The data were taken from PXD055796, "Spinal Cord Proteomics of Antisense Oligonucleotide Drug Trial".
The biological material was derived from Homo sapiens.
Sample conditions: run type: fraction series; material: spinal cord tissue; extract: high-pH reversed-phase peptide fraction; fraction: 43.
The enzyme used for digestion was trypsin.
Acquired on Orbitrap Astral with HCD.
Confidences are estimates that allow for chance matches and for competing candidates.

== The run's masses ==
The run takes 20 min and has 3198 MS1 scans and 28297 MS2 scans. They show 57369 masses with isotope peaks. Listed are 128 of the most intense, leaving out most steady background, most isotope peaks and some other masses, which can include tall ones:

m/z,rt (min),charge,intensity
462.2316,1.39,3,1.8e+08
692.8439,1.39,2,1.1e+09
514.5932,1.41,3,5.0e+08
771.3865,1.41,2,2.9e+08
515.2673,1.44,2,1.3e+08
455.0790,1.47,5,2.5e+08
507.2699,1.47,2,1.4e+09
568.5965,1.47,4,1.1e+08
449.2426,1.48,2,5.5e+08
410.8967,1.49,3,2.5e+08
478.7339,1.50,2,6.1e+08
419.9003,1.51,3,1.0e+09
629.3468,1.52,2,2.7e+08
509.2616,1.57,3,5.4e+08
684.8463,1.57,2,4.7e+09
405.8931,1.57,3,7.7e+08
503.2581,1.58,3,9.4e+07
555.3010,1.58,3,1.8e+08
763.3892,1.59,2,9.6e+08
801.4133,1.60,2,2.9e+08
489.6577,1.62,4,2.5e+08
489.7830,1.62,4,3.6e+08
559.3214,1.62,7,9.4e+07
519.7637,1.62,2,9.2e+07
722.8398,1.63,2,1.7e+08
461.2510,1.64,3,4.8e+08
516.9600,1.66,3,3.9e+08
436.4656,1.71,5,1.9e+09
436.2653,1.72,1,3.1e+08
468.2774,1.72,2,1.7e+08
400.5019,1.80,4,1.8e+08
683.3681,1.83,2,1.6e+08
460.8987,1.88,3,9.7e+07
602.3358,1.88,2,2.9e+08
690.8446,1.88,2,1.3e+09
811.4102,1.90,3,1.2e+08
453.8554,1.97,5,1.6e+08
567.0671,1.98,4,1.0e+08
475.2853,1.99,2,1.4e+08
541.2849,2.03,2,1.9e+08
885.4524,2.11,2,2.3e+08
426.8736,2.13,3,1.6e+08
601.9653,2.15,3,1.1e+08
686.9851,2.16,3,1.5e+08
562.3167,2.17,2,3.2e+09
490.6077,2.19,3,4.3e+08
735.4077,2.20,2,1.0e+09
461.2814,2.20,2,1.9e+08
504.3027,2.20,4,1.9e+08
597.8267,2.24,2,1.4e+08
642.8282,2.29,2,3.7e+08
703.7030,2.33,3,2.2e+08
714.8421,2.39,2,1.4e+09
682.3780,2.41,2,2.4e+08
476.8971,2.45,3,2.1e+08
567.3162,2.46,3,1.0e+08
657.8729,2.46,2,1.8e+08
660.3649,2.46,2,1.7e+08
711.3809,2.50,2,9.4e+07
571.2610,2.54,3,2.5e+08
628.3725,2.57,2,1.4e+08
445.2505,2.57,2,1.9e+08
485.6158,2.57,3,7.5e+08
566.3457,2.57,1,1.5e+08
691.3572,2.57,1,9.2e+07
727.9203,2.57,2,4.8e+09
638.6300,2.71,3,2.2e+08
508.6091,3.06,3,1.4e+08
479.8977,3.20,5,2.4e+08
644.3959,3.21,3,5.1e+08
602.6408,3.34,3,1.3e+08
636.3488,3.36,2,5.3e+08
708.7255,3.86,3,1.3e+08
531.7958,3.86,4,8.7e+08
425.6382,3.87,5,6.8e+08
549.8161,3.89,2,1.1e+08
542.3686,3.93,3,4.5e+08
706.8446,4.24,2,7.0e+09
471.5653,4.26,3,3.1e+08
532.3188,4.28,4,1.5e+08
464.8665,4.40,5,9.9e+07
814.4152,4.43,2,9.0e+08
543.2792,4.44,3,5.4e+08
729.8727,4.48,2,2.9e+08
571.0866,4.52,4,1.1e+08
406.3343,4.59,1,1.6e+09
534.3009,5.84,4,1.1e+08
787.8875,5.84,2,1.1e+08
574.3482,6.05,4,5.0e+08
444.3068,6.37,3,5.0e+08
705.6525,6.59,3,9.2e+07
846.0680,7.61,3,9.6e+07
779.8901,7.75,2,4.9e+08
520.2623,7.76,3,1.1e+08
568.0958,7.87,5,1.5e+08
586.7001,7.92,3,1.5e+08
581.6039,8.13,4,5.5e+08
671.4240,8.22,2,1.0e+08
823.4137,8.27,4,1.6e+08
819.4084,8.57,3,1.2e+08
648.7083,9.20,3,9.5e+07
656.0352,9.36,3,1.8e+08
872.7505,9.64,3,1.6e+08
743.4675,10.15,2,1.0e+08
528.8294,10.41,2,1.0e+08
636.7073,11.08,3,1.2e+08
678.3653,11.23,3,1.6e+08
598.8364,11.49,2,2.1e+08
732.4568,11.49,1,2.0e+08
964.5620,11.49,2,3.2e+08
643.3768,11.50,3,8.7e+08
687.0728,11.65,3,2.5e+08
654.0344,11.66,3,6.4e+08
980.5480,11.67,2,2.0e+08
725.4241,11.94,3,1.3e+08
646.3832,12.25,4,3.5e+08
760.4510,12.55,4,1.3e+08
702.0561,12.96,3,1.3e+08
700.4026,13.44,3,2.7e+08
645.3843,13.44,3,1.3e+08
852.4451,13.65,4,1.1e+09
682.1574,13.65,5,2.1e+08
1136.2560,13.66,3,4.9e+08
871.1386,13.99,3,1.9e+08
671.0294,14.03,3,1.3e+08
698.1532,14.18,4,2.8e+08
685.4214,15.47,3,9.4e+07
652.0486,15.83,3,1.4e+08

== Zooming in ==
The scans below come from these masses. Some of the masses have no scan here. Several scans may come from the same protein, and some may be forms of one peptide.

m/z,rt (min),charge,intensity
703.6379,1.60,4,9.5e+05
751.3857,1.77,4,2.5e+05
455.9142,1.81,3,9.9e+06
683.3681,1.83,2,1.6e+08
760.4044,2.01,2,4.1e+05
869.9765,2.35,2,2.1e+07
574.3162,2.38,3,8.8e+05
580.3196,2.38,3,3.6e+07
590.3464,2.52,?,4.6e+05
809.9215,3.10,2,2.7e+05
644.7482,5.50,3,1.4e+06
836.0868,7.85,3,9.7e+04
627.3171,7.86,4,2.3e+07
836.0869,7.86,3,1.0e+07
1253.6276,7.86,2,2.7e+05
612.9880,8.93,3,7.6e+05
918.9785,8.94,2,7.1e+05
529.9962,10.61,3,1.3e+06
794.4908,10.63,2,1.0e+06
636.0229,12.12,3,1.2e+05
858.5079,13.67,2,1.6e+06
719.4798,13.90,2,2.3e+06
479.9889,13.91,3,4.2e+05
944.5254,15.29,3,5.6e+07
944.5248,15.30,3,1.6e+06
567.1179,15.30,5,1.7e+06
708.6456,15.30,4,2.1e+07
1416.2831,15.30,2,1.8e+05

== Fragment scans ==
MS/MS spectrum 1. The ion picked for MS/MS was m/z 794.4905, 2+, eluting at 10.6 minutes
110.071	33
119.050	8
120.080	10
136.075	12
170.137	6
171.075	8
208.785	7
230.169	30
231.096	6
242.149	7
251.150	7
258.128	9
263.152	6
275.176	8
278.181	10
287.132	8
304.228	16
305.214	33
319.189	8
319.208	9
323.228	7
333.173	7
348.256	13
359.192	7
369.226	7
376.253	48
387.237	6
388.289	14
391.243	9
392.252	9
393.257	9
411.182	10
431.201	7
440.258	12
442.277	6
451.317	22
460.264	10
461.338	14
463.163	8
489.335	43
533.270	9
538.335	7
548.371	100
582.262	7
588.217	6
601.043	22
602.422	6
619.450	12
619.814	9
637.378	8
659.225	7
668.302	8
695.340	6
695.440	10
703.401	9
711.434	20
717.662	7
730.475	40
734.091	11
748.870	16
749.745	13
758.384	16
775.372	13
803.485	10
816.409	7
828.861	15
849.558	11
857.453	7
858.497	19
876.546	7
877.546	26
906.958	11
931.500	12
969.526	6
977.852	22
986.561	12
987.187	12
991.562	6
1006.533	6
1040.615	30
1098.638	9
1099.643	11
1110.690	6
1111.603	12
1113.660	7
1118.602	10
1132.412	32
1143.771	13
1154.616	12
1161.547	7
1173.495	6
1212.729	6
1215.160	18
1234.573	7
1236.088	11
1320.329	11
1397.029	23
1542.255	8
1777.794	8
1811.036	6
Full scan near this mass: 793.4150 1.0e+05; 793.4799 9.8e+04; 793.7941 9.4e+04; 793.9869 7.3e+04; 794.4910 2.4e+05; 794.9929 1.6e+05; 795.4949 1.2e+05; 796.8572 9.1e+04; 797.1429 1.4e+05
Plausible peptides:
#1 (+304.21)-AILQFYPK(+304.21) (0.99)
Protein: Angiotensin-converting enzyme (ACE, P12821)
Labelled peaks: y1 = 451.317; y2 = 548.371; y3 = 711.434; y4 = 858.497; y5 = 986.561; y6 = 1099.643; y7 = 1212.729; b1 = 376.253; b2 = 489.335; b3 = 602.422; b4 = 730.475; b5 = 877.546; b6 = 1040.615; y5-NH3 = 969.526; a1 = 348.256; a2 = 461.338; imm F = 120.080; imm Y = 136.075; tag ion = 305.214

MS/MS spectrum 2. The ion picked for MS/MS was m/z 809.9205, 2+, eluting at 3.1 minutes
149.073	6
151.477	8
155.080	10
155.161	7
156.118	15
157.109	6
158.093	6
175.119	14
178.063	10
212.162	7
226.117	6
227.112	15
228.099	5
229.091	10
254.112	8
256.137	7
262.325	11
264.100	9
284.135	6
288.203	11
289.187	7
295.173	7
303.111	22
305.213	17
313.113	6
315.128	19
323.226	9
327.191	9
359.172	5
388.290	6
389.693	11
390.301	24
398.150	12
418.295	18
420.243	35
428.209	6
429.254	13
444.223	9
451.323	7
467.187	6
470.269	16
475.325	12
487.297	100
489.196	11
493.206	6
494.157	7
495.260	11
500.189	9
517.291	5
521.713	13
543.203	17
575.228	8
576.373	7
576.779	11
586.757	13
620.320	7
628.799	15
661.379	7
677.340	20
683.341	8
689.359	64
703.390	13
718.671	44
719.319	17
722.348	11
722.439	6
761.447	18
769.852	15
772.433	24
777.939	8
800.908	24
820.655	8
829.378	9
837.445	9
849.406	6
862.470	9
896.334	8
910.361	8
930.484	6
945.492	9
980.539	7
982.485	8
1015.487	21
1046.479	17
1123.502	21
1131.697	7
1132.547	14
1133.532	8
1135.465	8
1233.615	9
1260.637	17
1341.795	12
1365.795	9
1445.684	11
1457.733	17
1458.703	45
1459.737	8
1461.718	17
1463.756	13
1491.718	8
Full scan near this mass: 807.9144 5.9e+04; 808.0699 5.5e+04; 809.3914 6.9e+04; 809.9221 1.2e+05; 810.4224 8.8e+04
Plausible peptides:
#1 (+304.21)-LGEGGPDSDQAIR (0.99)
Protein: Protein FAM234A (FAM234A, Q9H0X4)
Labelled peaks: y1 = 175.119; y2 = 288.203; y4 = 487.297; y6 = 689.359; y10 = 1015.487; b1 = 418.295; b2 = 475.325; b4 = 661.379; b7 = 930.484; b9 = 1132.547; y1-H2O = 157.109; y1-NH3 = 158.093; y4-NH3 = 470.269; a1 = 390.301; a3 = 576.373; p-H2O(2+) = 800.908; int. DQA = 315.128; int. PDSDQ = 543.203; tag ion = 305.213

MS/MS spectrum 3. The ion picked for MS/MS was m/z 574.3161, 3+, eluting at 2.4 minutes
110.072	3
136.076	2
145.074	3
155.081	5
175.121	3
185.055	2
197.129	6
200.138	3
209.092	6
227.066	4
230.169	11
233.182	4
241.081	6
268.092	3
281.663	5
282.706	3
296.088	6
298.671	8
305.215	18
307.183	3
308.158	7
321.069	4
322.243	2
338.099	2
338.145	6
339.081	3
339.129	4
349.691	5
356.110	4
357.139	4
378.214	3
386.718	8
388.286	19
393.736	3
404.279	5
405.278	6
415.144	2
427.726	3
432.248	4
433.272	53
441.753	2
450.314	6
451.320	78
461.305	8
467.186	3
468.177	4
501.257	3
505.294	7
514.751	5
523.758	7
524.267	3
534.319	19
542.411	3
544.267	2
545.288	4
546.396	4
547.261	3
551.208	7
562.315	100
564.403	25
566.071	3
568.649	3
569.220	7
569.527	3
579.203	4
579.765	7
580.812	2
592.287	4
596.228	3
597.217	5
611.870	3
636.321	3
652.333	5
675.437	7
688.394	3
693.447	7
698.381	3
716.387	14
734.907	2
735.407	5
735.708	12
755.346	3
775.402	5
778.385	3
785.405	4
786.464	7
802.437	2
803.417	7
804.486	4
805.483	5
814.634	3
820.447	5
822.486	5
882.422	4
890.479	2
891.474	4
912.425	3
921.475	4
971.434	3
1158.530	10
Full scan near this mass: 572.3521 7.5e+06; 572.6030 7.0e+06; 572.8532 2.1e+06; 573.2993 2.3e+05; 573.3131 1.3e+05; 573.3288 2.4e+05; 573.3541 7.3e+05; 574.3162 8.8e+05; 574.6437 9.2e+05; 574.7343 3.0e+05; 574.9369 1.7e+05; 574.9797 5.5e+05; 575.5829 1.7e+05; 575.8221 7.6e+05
Plausible peptides: unknown

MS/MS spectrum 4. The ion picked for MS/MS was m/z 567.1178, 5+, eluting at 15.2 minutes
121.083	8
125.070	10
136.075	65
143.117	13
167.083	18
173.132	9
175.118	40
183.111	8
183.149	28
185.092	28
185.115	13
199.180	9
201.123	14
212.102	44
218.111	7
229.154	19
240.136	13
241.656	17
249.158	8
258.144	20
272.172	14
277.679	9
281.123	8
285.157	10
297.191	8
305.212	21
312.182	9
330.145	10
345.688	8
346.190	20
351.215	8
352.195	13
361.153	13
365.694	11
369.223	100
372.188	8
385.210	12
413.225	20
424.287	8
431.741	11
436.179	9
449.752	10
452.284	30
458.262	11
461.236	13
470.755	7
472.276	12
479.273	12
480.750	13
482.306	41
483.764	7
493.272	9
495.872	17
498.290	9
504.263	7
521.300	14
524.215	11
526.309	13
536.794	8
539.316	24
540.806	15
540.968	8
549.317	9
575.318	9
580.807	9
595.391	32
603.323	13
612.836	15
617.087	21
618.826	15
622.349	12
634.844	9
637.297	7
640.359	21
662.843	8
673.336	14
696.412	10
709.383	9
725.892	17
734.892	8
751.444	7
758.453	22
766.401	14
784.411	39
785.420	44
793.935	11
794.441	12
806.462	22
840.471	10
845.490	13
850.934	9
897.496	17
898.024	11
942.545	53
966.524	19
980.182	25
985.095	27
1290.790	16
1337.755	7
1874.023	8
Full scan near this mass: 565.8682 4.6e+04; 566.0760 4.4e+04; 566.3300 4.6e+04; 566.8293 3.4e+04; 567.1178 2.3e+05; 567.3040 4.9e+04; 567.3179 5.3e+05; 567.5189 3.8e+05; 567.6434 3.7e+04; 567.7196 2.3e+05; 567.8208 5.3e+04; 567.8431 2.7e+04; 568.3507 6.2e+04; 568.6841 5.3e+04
Plausible peptides:
#1 (+304.21)-FSTSGLSISGLNPLPNPSYLLPPR (0.99)
Protein: Alpha-internexin (INA, Q16352)
Labelled peaks: y1 = 175.118; y2 = 272.172; y3 = 369.223; y3(2+) = 185.115; y4 = 482.306; y4(2+) = 241.656; y5 = 595.391; y6 = 758.453; y7 = 845.490; y8 = 942.545; b1 = 452.284; b2 = 539.316; b3 = 640.359; b5 = 784.411; b6 = 897.496; y3-H2O = 351.215; y3-NH3 = 352.195; b2-H2O = 521.300; b3-H2O = 622.349; b4-H2O = 709.383; b5-H2O = 766.401; b7-H2O = 966.524; a1 = 424.287; int. SGL-H2O = 240.136; int. SGL = 258.144; int. GLN = 285.157; int. SGLN = 372.188; int. PSYL = 461.236; imm Y = 136.075; tag ion = 305.212

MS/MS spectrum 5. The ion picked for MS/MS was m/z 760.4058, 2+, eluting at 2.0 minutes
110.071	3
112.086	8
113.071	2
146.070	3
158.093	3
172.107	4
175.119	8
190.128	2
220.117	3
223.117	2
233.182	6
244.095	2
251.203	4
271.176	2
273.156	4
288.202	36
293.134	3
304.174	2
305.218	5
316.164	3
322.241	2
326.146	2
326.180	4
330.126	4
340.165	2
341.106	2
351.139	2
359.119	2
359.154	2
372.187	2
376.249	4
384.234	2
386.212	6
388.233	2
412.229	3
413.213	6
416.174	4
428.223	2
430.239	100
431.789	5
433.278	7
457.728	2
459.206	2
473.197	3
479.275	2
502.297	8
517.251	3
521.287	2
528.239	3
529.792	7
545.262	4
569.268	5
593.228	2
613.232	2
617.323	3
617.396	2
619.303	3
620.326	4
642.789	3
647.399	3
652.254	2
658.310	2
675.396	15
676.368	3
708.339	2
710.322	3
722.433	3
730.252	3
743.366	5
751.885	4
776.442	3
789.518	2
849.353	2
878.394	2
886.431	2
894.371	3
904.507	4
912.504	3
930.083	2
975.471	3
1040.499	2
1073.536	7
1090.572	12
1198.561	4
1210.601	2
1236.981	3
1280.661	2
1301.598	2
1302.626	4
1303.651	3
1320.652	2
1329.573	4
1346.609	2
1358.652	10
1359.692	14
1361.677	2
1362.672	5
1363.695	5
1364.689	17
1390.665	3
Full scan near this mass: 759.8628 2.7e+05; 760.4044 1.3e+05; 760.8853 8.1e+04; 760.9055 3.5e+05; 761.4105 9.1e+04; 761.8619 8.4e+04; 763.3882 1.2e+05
Plausible peptides:
#1 (+304.21)-QLETQADPTGR (0.98)
Protein: Myeloid differentiation primary response protein MyD88 (MYD88, Q99836)
Labelled peaks: y1 = 175.119; y4 = 430.239; y5 = 545.262; b1 = 433.278; b3 = 675.396; b4 = 776.442; b5 = 904.507; b7 = 1090.572; y1-NH3 = 158.093; y3-NH3 = 316.164; y4-H2O = 412.229; y4-NH3 = 413.213; y5-NH3 = 528.239; b7-NH3 = 1073.536; a3 = 647.399; p-NH3(2+) = 751.885; int. ETQ = 359.154; int. TQAD = 416.174; imm R-NH3 = 112.086

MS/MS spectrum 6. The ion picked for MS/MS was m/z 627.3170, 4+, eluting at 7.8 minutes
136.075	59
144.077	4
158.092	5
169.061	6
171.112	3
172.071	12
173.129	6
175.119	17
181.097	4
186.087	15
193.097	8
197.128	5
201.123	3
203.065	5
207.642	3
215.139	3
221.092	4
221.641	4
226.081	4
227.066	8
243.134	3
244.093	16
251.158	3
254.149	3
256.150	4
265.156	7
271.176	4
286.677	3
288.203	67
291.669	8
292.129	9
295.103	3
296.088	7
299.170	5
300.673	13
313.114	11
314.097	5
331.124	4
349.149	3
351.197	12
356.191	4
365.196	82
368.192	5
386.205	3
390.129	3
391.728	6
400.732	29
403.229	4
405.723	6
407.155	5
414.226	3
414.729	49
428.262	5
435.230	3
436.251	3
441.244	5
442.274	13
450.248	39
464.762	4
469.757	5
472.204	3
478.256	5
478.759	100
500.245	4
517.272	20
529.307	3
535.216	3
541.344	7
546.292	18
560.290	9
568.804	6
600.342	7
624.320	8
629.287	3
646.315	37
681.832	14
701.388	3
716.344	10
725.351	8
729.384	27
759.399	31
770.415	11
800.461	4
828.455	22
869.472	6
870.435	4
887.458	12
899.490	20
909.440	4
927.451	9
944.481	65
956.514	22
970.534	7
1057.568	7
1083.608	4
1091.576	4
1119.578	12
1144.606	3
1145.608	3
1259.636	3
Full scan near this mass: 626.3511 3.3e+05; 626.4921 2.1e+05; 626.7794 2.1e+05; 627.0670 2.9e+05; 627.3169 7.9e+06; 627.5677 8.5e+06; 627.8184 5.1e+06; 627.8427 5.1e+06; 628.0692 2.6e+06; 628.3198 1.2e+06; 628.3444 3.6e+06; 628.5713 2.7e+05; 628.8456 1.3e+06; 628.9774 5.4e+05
Plausible peptides:
#1 (+304.21)-HSAEVAGYQDSIGQLENDLR (0.99)
Protein: Alpha-internexin (INA, Q16352)
Labelled peaks: y1 = 175.119; y2 = 288.203; y3 = 403.229; y4 = 517.272; y5 = 646.315; y6 = 759.399; y7 = 887.458; y8 = 944.481; y9 = 1057.568; b1 = 442.274; b1(2+) = 221.641; b2 = 529.307; b2(2+) = 265.156; b3 = 600.342; b3(2+) = 300.673; b4 = 729.384; b4(2+) = 365.196; b5 = 828.455; b5(2+) = 414.729; b6 = 899.490; b6(2+) = 450.248; b7 = 956.514; b7(2+) = 478.759; b8 = 1119.578; b8(2+) = 560.290; b9(2+) = 624.320; b10(2+) = 681.832; b11(2+) = 725.351; y1-NH3 = 158.092; y2-NH3 = 271.176; y3-NH3 = 386.205; y4-NH3 = 500.245; y5-NH3 = 629.287; y7-NH3 = 870.435; y7-H2O(2+) = 435.230; y8-NH3 = 927.451; b2-H2O(2+) = 256.150; b3-H2O(2+) = 291.669; b4-H2O(2+) = 356.191; b5-H2O(2+) = 405.723; b6-H2O(2+) = 441.244; b7-H2O(2+) = 469.757; b11-H2O(2+) = 716.344; a4 = 701.388; a5 = 800.461; a8 = 1091.576; int. VA = 171.112; int. SI-CO = 173.129; int. GQ = 186.087; int. GY-CO = 193.097; int. SI = 201.123; int. DS = 203.065; int. LE-CO = 215.139; int. GY = 221.092; int. LE = 243.134; int. QD = 244.093; int. YQ = 292.129; int. IGQ = 299.170; int. QDS-H2O = 313.114; int. QDS = 331.124; int. GYQ = 349.149; int. YQD = 407.155; int. LEND = 472.204; imm Y = 136.075

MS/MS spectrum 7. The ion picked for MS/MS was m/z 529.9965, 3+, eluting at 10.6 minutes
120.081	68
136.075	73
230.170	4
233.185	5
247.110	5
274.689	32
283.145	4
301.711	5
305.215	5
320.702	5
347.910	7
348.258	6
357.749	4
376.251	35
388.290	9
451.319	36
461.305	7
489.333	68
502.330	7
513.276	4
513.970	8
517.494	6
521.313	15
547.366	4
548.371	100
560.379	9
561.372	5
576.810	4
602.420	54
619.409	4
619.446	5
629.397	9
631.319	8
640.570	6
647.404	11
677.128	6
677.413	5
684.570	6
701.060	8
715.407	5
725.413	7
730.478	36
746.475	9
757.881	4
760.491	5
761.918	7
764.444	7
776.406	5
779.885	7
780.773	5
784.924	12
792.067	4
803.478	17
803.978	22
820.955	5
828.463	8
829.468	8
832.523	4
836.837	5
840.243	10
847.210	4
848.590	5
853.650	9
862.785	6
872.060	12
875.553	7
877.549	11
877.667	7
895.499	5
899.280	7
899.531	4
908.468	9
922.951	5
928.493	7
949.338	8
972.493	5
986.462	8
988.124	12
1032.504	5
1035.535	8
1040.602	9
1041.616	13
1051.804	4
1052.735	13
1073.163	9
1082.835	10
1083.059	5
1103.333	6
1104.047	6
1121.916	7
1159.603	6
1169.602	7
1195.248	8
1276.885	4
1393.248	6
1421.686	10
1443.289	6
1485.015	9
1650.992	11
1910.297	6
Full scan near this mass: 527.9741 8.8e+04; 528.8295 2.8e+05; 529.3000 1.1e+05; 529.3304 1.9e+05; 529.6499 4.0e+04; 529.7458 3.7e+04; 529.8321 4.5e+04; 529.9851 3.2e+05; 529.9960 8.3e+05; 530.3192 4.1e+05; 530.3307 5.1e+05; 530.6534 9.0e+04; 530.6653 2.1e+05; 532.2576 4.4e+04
The same neutral mass as scan 1, in a different charge state and at about the same time. Recurring here: that scan's b1, b2, b3, b4, b5, b6, y1 and y2.
Plausible peptides:
#1 (+304.21)-AILQFYPK(+304.21) (0.99)
Protein: Angiotensin-converting enzyme (ACE, P12821)
Labelled peaks: y1 = 451.319; y2 = 548.371; y2(2+) = 274.689; b1 = 376.251; b2 = 489.333; b3 = 602.420; b4 = 730.478; b5 = 877.549; b6 = 1040.602; a1 = 348.258; imm F = 120.081; imm Y = 136.075; tag ion = 305.215

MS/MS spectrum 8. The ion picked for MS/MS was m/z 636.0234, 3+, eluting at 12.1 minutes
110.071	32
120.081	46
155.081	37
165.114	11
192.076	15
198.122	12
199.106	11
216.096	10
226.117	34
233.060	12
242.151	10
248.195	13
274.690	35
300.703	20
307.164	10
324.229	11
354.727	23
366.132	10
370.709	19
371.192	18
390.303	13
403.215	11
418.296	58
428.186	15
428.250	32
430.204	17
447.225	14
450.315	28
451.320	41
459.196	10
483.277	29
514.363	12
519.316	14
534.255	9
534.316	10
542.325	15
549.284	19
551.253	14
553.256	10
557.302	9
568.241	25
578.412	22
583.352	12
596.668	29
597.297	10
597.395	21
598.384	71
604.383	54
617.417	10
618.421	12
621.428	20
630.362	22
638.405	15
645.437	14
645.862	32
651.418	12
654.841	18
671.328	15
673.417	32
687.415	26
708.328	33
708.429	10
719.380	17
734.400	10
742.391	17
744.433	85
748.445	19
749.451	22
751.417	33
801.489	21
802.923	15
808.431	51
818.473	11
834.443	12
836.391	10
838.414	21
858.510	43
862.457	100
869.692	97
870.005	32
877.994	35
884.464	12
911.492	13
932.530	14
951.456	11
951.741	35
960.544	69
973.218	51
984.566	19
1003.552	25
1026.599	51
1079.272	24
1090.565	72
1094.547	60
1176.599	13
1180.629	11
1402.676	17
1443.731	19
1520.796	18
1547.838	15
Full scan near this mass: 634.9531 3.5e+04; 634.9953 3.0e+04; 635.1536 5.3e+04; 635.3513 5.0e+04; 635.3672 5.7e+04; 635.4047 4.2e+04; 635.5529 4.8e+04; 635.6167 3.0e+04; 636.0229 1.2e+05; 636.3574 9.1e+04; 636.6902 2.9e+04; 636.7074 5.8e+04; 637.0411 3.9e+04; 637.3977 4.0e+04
Plausible peptides:
#1 (+304.21)-LWM(+15.99)GPQFQFK(+304.21) (0.99)
Protein: BCAS3 microtubule associated cell migration factor (BCAS3, Q9H6U6)
Labelled peaks: y1 = 451.320; y2 = 598.384; b1 = 418.296; b2 = 604.383; b3 = 751.417; b4 = 808.431; b7 = 1180.629; y5-NH3 = 984.566; b3-CH4SO = 687.415; b4-CH4SO = 744.433; a1 = 390.303; imm F = 120.081

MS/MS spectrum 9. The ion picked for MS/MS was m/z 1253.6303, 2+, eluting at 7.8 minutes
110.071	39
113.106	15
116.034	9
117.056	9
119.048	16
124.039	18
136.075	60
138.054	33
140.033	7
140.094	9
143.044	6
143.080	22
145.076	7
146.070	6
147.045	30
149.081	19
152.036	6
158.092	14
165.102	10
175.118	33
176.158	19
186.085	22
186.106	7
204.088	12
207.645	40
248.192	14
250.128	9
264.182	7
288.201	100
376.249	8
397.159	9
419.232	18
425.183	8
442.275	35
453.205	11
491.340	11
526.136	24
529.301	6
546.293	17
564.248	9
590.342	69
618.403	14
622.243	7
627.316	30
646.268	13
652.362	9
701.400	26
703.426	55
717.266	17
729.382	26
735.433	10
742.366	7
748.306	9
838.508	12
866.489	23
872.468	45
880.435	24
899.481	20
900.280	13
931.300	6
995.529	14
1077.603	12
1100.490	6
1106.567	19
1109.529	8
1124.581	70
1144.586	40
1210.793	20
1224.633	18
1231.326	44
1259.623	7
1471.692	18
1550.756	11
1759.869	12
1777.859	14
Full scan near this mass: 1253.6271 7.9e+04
Same neutral mass as scan 6, in a different charge state and at about the same time. The peaks in common include scan 6's b1, b2, b4, b6, y1 and y2.
Plausible peptides:
#1 (+304.21)-HSAEVAGYQDSIGQLENDLR (0.90)
Protein: Alpha-internexin (INA, Q16352)
Labelled peaks: y1 = 175.118; y2 = 288.201; y10 = 1144.586; y11 = 1259.623; y13 = 1550.756; y16 = 1777.859; b1 = 442.275; b2 = 529.301; b4 = 729.382; b6 = 899.481; y1-NH3 = 158.092; y6-NH3 = 742.366; y16-H2O = 1759.869; y16-H2O(2+) = 880.435; imm H = 110.071; imm Y = 136.075

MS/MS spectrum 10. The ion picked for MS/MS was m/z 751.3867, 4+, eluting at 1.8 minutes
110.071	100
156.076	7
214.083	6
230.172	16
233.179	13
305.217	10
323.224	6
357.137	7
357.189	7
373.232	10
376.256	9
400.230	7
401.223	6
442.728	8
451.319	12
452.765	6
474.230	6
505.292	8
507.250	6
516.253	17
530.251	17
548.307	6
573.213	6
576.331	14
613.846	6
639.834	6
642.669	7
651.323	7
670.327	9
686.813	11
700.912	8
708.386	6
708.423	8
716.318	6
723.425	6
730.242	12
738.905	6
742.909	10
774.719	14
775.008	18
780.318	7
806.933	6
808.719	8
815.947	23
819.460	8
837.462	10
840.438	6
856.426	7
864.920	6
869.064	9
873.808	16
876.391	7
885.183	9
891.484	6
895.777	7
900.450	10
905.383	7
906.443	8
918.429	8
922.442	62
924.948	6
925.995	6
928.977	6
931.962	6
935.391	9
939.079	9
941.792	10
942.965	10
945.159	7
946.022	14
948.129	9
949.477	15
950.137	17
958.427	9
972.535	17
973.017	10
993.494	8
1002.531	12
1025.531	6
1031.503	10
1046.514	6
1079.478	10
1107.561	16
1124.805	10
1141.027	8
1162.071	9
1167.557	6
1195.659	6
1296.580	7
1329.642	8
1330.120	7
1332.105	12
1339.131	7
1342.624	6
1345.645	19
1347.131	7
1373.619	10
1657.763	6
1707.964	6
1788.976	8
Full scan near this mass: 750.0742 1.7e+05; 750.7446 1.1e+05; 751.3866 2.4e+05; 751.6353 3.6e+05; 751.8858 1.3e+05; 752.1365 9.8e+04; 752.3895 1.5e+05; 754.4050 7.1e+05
Plausible peptides:
#1 (+304.21)-AEASSGDHPTDTEMK(+304.21)EEQK(+304.21) (0.99)
Protein: Peptidyl-prolyl cis-trans isomerase FKBP4 (FKBP4, Q02790)
Labelled peaks: y1 = 451.319; y3 = 708.423; y4 = 837.462; y6(2+) = 700.912; y8(2+) = 815.947; b1 = 376.256; b2 = 505.292; b3 = 576.331; b7 = 922.442; b8(2+) = 530.251; b11(2+) = 686.813; b17(3+) = 808.719; y4-H2O = 819.460; y8-H2O(2+) = 806.933; y15-NH3(2+) = 1162.071; imm H = 110.071

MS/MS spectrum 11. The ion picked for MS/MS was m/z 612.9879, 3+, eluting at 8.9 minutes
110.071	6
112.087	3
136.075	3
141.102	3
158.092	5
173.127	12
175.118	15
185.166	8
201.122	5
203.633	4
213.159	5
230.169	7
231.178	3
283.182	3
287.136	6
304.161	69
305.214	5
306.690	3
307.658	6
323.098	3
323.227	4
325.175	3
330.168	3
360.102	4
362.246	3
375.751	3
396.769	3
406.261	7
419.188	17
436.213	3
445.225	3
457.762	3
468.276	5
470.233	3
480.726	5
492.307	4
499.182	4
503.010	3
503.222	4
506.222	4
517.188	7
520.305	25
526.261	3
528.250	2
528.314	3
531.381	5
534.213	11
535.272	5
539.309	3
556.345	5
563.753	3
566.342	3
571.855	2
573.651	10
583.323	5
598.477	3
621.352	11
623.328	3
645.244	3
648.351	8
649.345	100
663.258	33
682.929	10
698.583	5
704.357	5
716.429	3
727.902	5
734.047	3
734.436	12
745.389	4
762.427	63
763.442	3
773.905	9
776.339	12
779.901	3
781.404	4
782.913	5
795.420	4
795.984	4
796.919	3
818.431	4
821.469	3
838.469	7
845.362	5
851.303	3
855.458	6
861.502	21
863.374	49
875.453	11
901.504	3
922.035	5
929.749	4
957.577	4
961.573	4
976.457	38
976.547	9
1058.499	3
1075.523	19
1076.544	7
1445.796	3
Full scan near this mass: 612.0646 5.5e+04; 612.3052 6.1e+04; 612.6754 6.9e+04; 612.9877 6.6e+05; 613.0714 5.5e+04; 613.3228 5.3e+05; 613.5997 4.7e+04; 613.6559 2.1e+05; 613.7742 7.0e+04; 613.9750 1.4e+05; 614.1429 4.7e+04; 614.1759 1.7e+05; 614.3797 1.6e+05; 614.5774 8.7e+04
Plausible peptides:
#1 (+304.21)-TNELVLSLEDDER (0.99)
Protein: UPF0538 protein C2orf76 (C2orf76, Q3KRA6)
Labelled peaks: y1 = 175.118; y2 = 304.161; y3 = 419.188; y4 = 534.213; y5 = 663.258; y6 = 776.339; y7 = 863.374; y8 = 976.457; y9 = 1075.523; b1 = 406.261; b2 = 520.305; b3 = 649.345; b4 = 762.427; b5 = 861.502; y1-NH3 = 158.092; y2-NH3 = 287.136; y4-NH3 = 517.188; y5-H2O = 645.244; y7-H2O = 845.362; y9-NH3 = 1058.499; a2 = 492.307; a3 = 621.352; a4 = 734.436; int. LS-CO = 173.127; int. LV-CO = 185.166; int. LS = 201.122; int. LV = 213.159; int. EDD = 360.102; imm R-NH3 = 112.087; tag ion = 305.214

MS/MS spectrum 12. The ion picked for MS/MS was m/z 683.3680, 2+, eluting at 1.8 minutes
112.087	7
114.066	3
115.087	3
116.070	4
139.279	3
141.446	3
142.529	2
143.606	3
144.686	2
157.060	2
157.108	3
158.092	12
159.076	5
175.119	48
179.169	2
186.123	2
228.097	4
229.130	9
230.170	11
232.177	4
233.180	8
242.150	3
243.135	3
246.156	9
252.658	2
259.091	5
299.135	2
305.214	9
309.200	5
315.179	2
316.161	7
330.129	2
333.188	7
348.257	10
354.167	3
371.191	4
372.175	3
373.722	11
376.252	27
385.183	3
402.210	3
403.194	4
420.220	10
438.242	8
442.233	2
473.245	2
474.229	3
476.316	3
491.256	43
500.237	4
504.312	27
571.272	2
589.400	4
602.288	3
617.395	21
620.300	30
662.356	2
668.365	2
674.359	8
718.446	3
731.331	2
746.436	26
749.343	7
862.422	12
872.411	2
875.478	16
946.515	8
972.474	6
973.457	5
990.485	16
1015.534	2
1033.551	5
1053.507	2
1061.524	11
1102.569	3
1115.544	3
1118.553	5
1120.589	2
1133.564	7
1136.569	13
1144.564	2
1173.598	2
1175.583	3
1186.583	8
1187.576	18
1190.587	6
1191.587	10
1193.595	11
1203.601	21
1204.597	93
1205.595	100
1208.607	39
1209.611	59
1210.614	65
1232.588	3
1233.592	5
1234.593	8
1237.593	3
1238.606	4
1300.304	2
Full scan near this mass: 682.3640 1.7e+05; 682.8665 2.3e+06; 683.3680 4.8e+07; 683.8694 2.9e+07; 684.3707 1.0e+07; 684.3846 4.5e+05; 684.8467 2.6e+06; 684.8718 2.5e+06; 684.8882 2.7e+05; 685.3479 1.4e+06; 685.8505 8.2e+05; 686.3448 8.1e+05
Plausible peptides:
#1 (+304.21)-AQLEEASSAR (0.99)
Protein: Alpha-internexin (INA, Q16352)
Labelled peaks: y1 = 175.119; y2 = 246.156; y3 = 333.188; y4 = 420.220; y5 = 491.256; y6 = 620.300; y7 = 749.343; y8 = 862.422; y9 = 990.485; b1 = 376.252; b2 = 504.312; b3 = 617.395; b4 = 746.436; b5 = 875.478; b6 = 946.515; b7 = 1033.551; b8 = 1120.589; y1-H2O = 157.108; y1-NH3 = 158.092; y2-NH3 = 229.130; y3-H2O = 315.179; y3-NH3 = 316.161; y4-H2O = 402.210; y4-NH3 = 403.194; y5-H2O = 473.245; y5-NH3 = 474.229; y6-H2O = 602.288; y7-H2O = 731.331; y9-H2O = 972.474; y9-NH3 = 973.457; b7-H2O = 1015.534; b8-H2O = 1102.569; b9-H2O = 1173.598; a1 = 348.257; a2 = 476.316; a3 = 589.400; a4 = 718.446; p-H2O(2+) = 674.359; int. EEA = 330.129; int. LEE-H2O = 354.167; int. QLE = 371.191; int. LEE = 372.175; int. QLEE = 500.237; imm R-NH3 = 112.087; tag ion = 305.214

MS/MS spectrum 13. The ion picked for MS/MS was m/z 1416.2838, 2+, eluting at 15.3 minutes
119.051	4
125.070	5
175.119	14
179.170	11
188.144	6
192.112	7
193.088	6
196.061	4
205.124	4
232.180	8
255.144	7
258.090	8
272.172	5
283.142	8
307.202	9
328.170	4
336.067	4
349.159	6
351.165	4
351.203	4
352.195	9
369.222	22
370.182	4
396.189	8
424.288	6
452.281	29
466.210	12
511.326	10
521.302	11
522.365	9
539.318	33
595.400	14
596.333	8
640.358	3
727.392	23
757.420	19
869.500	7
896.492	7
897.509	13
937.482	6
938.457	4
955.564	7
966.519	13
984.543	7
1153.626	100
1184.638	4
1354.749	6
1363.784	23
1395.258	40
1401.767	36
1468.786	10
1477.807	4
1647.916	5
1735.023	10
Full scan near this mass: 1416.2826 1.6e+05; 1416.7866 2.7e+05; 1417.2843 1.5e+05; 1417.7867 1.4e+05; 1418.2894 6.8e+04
The same neutral mass as scan 4, at another charge and at about the same time. The peaks in common include scan 4's b1, b2, b3, b6, y1, y2, y3 and y5.
Plausible peptides:
#1 (+304.21)-FSTSGLSISGLNPLPNPSYLLPPR (0.99)
Protein: Alpha-internexin (INA, Q16352)
Labelled peaks: y1 = 175.119; y2 = 272.172; y3 = 369.222; y5 = 595.400; y10 = 1153.626; y12 = 1363.784; y13 = 1477.807; y15 = 1647.916; b1 = 452.281; b2 = 539.318; b3 = 640.358; b4 = 727.392; b6 = 897.509; b7 = 984.543; b9 = 1184.638; b11 = 1354.749; b12 = 1468.786; y2-NH3 = 255.144; y3-NH3 = 352.195; b2-H2O = 521.302; b7-H2O = 966.519; a1 = 424.288; a2 = 511.326; a6 = 869.500; int. PNPS = 396.189

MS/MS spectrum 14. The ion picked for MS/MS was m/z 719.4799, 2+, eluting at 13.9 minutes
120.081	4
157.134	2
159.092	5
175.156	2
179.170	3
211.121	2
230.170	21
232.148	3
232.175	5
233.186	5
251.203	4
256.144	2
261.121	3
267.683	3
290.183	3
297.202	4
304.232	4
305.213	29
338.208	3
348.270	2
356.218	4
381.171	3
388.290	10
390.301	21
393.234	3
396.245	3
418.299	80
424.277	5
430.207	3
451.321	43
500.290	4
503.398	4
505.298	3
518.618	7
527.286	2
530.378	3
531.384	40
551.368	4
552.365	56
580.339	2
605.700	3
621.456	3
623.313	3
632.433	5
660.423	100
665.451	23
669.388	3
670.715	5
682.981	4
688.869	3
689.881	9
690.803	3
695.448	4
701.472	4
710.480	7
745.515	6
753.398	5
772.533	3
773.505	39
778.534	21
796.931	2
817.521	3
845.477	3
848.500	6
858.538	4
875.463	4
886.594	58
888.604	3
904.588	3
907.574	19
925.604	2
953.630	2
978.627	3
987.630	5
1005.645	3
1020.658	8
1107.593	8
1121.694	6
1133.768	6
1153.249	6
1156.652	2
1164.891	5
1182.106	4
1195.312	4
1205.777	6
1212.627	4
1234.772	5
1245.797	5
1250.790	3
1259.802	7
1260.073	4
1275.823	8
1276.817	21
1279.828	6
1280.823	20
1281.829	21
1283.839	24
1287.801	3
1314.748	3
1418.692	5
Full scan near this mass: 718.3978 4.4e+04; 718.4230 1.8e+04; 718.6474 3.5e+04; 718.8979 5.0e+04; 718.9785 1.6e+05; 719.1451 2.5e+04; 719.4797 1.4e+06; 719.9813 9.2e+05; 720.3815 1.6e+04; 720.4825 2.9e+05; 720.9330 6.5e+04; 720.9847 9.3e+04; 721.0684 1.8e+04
Plausible peptides:
#1 (+304.21)-LLELLTK(+304.21) (0.85)
#2 (+304.21)-ILEIITK(+304.21) (0.10)
These differ only by I and L, which have the same mass.
Protein: Myeloid differentiation primary response protein MyD88 (MYD88, Q99836) (or a close relative)
Labelled peaks (first sequence): y1 = 451.321; y2 = 552.365; y3 = 665.451; y4 = 778.534; y5 = 907.574; y6 = 1020.658; b1 = 418.299; b2 = 531.384; b3 = 660.423; b4 = 773.505; b5 = 886.594; b6 = 987.630; a1 = 390.301; a3 = 632.433; a4 = 745.515; p-H2O(2+) = 710.480; int. LEL-H2O = 338.208; int. LEL = 356.218; tag ion = 305.213

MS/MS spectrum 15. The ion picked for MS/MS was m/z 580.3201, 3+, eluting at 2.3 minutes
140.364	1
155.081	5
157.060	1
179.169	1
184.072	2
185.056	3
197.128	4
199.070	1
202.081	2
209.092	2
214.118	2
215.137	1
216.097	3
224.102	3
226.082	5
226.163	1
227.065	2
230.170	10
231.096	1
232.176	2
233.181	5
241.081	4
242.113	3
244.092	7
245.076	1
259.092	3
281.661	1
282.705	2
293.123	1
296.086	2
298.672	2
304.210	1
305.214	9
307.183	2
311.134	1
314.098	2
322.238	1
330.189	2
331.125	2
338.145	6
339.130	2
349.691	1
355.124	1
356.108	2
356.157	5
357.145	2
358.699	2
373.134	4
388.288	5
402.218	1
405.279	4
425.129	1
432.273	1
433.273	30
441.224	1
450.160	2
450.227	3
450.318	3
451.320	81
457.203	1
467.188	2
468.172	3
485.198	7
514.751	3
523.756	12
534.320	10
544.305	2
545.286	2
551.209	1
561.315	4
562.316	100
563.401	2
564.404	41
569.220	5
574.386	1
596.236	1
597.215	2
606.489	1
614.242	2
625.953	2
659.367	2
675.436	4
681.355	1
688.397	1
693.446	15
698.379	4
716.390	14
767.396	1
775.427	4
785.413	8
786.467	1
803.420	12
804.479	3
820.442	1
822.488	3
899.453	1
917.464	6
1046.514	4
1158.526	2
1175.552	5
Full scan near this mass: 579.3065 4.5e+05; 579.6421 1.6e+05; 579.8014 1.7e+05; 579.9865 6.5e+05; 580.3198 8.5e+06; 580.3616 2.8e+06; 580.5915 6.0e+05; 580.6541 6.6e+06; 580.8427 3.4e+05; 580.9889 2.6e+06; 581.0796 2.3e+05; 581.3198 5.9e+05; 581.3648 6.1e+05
Plausible peptides:
#1 (+304.21)-QEPGSNEEIK(+304.21) (0.99)
Protein: Phospholipid hydroperoxide glutathione peroxidase GPX4 (GPX4, P36969)
Labelled peaks: y1 = 451.320; y1(2+) = 226.163; y2 = 564.404; y2(2+) = 282.705; y3 = 693.446; y4 = 822.488; b1 = 433.273; b2 = 562.316; b3 = 659.367; b4 = 716.390; b5 = 803.420; b6 = 917.464; b7 = 1046.514; b8 = 1175.552; y3-H2O = 675.436; y4-H2O = 804.479; b2-H2O = 544.305; b2-NH3 = 545.286; b4-H2O = 698.379; b5-H2O = 785.413; b6-H2O = 899.453; b8-NH3 = 1158.526; a1 = 405.279; a2 = 534.320; a4 = 688.397; a5 = 775.427; int. PG = 155.081; int. SN-H2O = 184.072; int. SN = 202.081; int. NE-CO = 216.097; int. PGS-H2O = 224.102; int. NE-H2O = 226.082; int. EE-CO = 231.096; int. EE-H2O = 241.081; int. PGS = 242.113; int. NE = 244.092; int. EE = 259.092; int. SNE = 331.125; int. NEE-H2O = 355.124; int. PGSN = 356.157; int. NEE = 373.134; int. PGSNE = 485.198; int. PGSNEE = 614.242; tag ion = 305.214

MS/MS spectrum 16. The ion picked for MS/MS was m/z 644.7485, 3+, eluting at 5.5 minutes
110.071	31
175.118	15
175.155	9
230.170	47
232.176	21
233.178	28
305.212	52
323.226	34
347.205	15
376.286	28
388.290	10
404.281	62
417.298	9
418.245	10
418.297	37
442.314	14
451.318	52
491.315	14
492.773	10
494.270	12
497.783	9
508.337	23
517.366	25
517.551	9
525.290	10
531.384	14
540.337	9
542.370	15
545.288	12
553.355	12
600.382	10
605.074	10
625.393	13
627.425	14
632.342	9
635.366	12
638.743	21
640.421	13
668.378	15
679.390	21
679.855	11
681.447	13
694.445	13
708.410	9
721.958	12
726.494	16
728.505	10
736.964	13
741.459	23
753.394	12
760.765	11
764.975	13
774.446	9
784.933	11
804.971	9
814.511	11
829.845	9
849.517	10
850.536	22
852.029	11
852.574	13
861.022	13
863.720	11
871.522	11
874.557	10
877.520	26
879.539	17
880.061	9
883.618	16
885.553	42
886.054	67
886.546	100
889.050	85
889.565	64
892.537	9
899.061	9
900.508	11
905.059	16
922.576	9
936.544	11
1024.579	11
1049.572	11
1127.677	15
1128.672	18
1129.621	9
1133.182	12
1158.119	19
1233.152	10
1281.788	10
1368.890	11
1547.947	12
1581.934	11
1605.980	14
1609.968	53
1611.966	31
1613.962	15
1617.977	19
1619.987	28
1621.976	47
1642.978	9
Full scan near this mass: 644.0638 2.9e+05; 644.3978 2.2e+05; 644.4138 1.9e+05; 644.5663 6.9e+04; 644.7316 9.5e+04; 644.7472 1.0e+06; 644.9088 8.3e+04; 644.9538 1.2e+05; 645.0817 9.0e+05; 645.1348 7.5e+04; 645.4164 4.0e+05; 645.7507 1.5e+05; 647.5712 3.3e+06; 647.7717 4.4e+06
Plausible peptides:
#1 (+304.21)-VSSTGLSLK(+304.21)K(+304.21) (0.99)
Protein: Alpha-internexin (INA, Q16352)
Labelled peaks: y1 = 451.318; y2 = 883.618; y2(2+) = 442.314; y4(2+) = 542.370; y6(2+) = 627.425; y9(2+) = 764.975; b1 = 404.281; b2 = 491.315; b4 = 679.390; b9(2+) = 741.459; a1 = 376.286; p-H2O(3+) = 638.743; tag ion = 305.212

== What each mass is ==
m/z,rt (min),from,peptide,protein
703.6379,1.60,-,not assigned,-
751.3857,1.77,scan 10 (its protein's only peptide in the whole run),(+304.21)-AEASSGDHPTDTEMK(+304.21)EEQK(+304.21),FKBP4 (rests on one peptide)
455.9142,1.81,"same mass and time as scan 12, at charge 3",(+304.21)-AQLEEASSAR,INA
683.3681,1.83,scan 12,(+304.21)-AQLEEASSAR,INA
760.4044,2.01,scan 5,(+304.21)-QLETQADPTGR,MYD88
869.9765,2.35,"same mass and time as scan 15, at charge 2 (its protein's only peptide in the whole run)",(+304.21)-QEPGSNEEIK(+304.21),GPX4 (rests on one peptide)
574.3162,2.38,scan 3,not assigned,-
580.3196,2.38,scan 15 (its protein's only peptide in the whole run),(+304.21)-QEPGSNEEIK(+304.21),GPX4 (rests on one peptide)
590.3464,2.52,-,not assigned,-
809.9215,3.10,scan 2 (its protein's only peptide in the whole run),(+304.21)-LGEGGPDSDQAIR,FAM234A (rests on one peptide)
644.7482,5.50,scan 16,(+304.21)-VSSTGLSLK(+304.21)K(+304.21),INA
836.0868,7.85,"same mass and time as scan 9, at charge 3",(+304.21)-HSAEVAGYQDSIGQLENDLR,INA
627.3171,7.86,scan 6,(+304.21)-HSAEVAGYQDSIGQLENDLR,INA
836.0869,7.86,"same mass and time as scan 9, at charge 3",(+304.21)-HSAEVAGYQDSIGQLENDLR,INA
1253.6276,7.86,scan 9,(+304.21)-HSAEVAGYQDSIGQLENDLR,INA
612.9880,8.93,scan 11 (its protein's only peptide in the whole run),(+304.21)-TNELVLSLEDDER,C2orf76 (rests on one peptide)
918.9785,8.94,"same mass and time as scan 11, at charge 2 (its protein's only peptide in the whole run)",(+304.21)-TNELVLSLEDDER,C2orf76 (rests on one peptide)
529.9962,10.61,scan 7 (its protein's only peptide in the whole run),(+304.21)-AILQFYPK(+304.21),ACE (rests on one peptide)
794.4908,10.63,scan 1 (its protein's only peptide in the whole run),(+304.21)-AILQFYPK(+304.21),ACE (rests on one peptide)
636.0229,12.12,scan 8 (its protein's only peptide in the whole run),(+304.21)-LWM(+15.99)GPQFQFK(+304.21),BCAS3 (rests on one peptide)
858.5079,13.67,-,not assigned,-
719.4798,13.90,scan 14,(+304.21)-LLELLTK(+304.21),MYD88 (or a close relative)
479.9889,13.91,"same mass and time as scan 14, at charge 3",(+304.21)-LLELLTK(+304.21),MYD88 (or a close relative)
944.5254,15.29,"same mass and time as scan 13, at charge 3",(+304.21)-FSTSGLSISGLNPLPNPSYLLPPR,INA
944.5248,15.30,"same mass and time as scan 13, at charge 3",(+304.21)-FSTSGLSISGLNPLPNPSYLLPPR,INA
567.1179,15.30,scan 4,(+304.21)-FSTSGLSISGLNPLPNPSYLLPPR,INA
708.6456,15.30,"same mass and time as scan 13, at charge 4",(+304.21)-FSTSGLSISGLNPLPNPSYLLPPR,INA
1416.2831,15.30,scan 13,(+304.21)-FSTSGLSISGLNPLPNPSYLLPPR,INA

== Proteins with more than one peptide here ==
- Scans 4, 6, 9, 12, 13 and 16: 4 peptides of Alpha-internexin (INA, Q16352). These scans cover residues 152-161, 347-366, 407-430 and 439-448 of its 499 residues.
- Scans 5 and 14: 2 peptides of Myeloid differentiation primary response protein MyD88 (MYD88, Q99836). These scans cover residues 63-73 and 89-95 of its 296 residues. 1 of the peptides could also come from a close relative.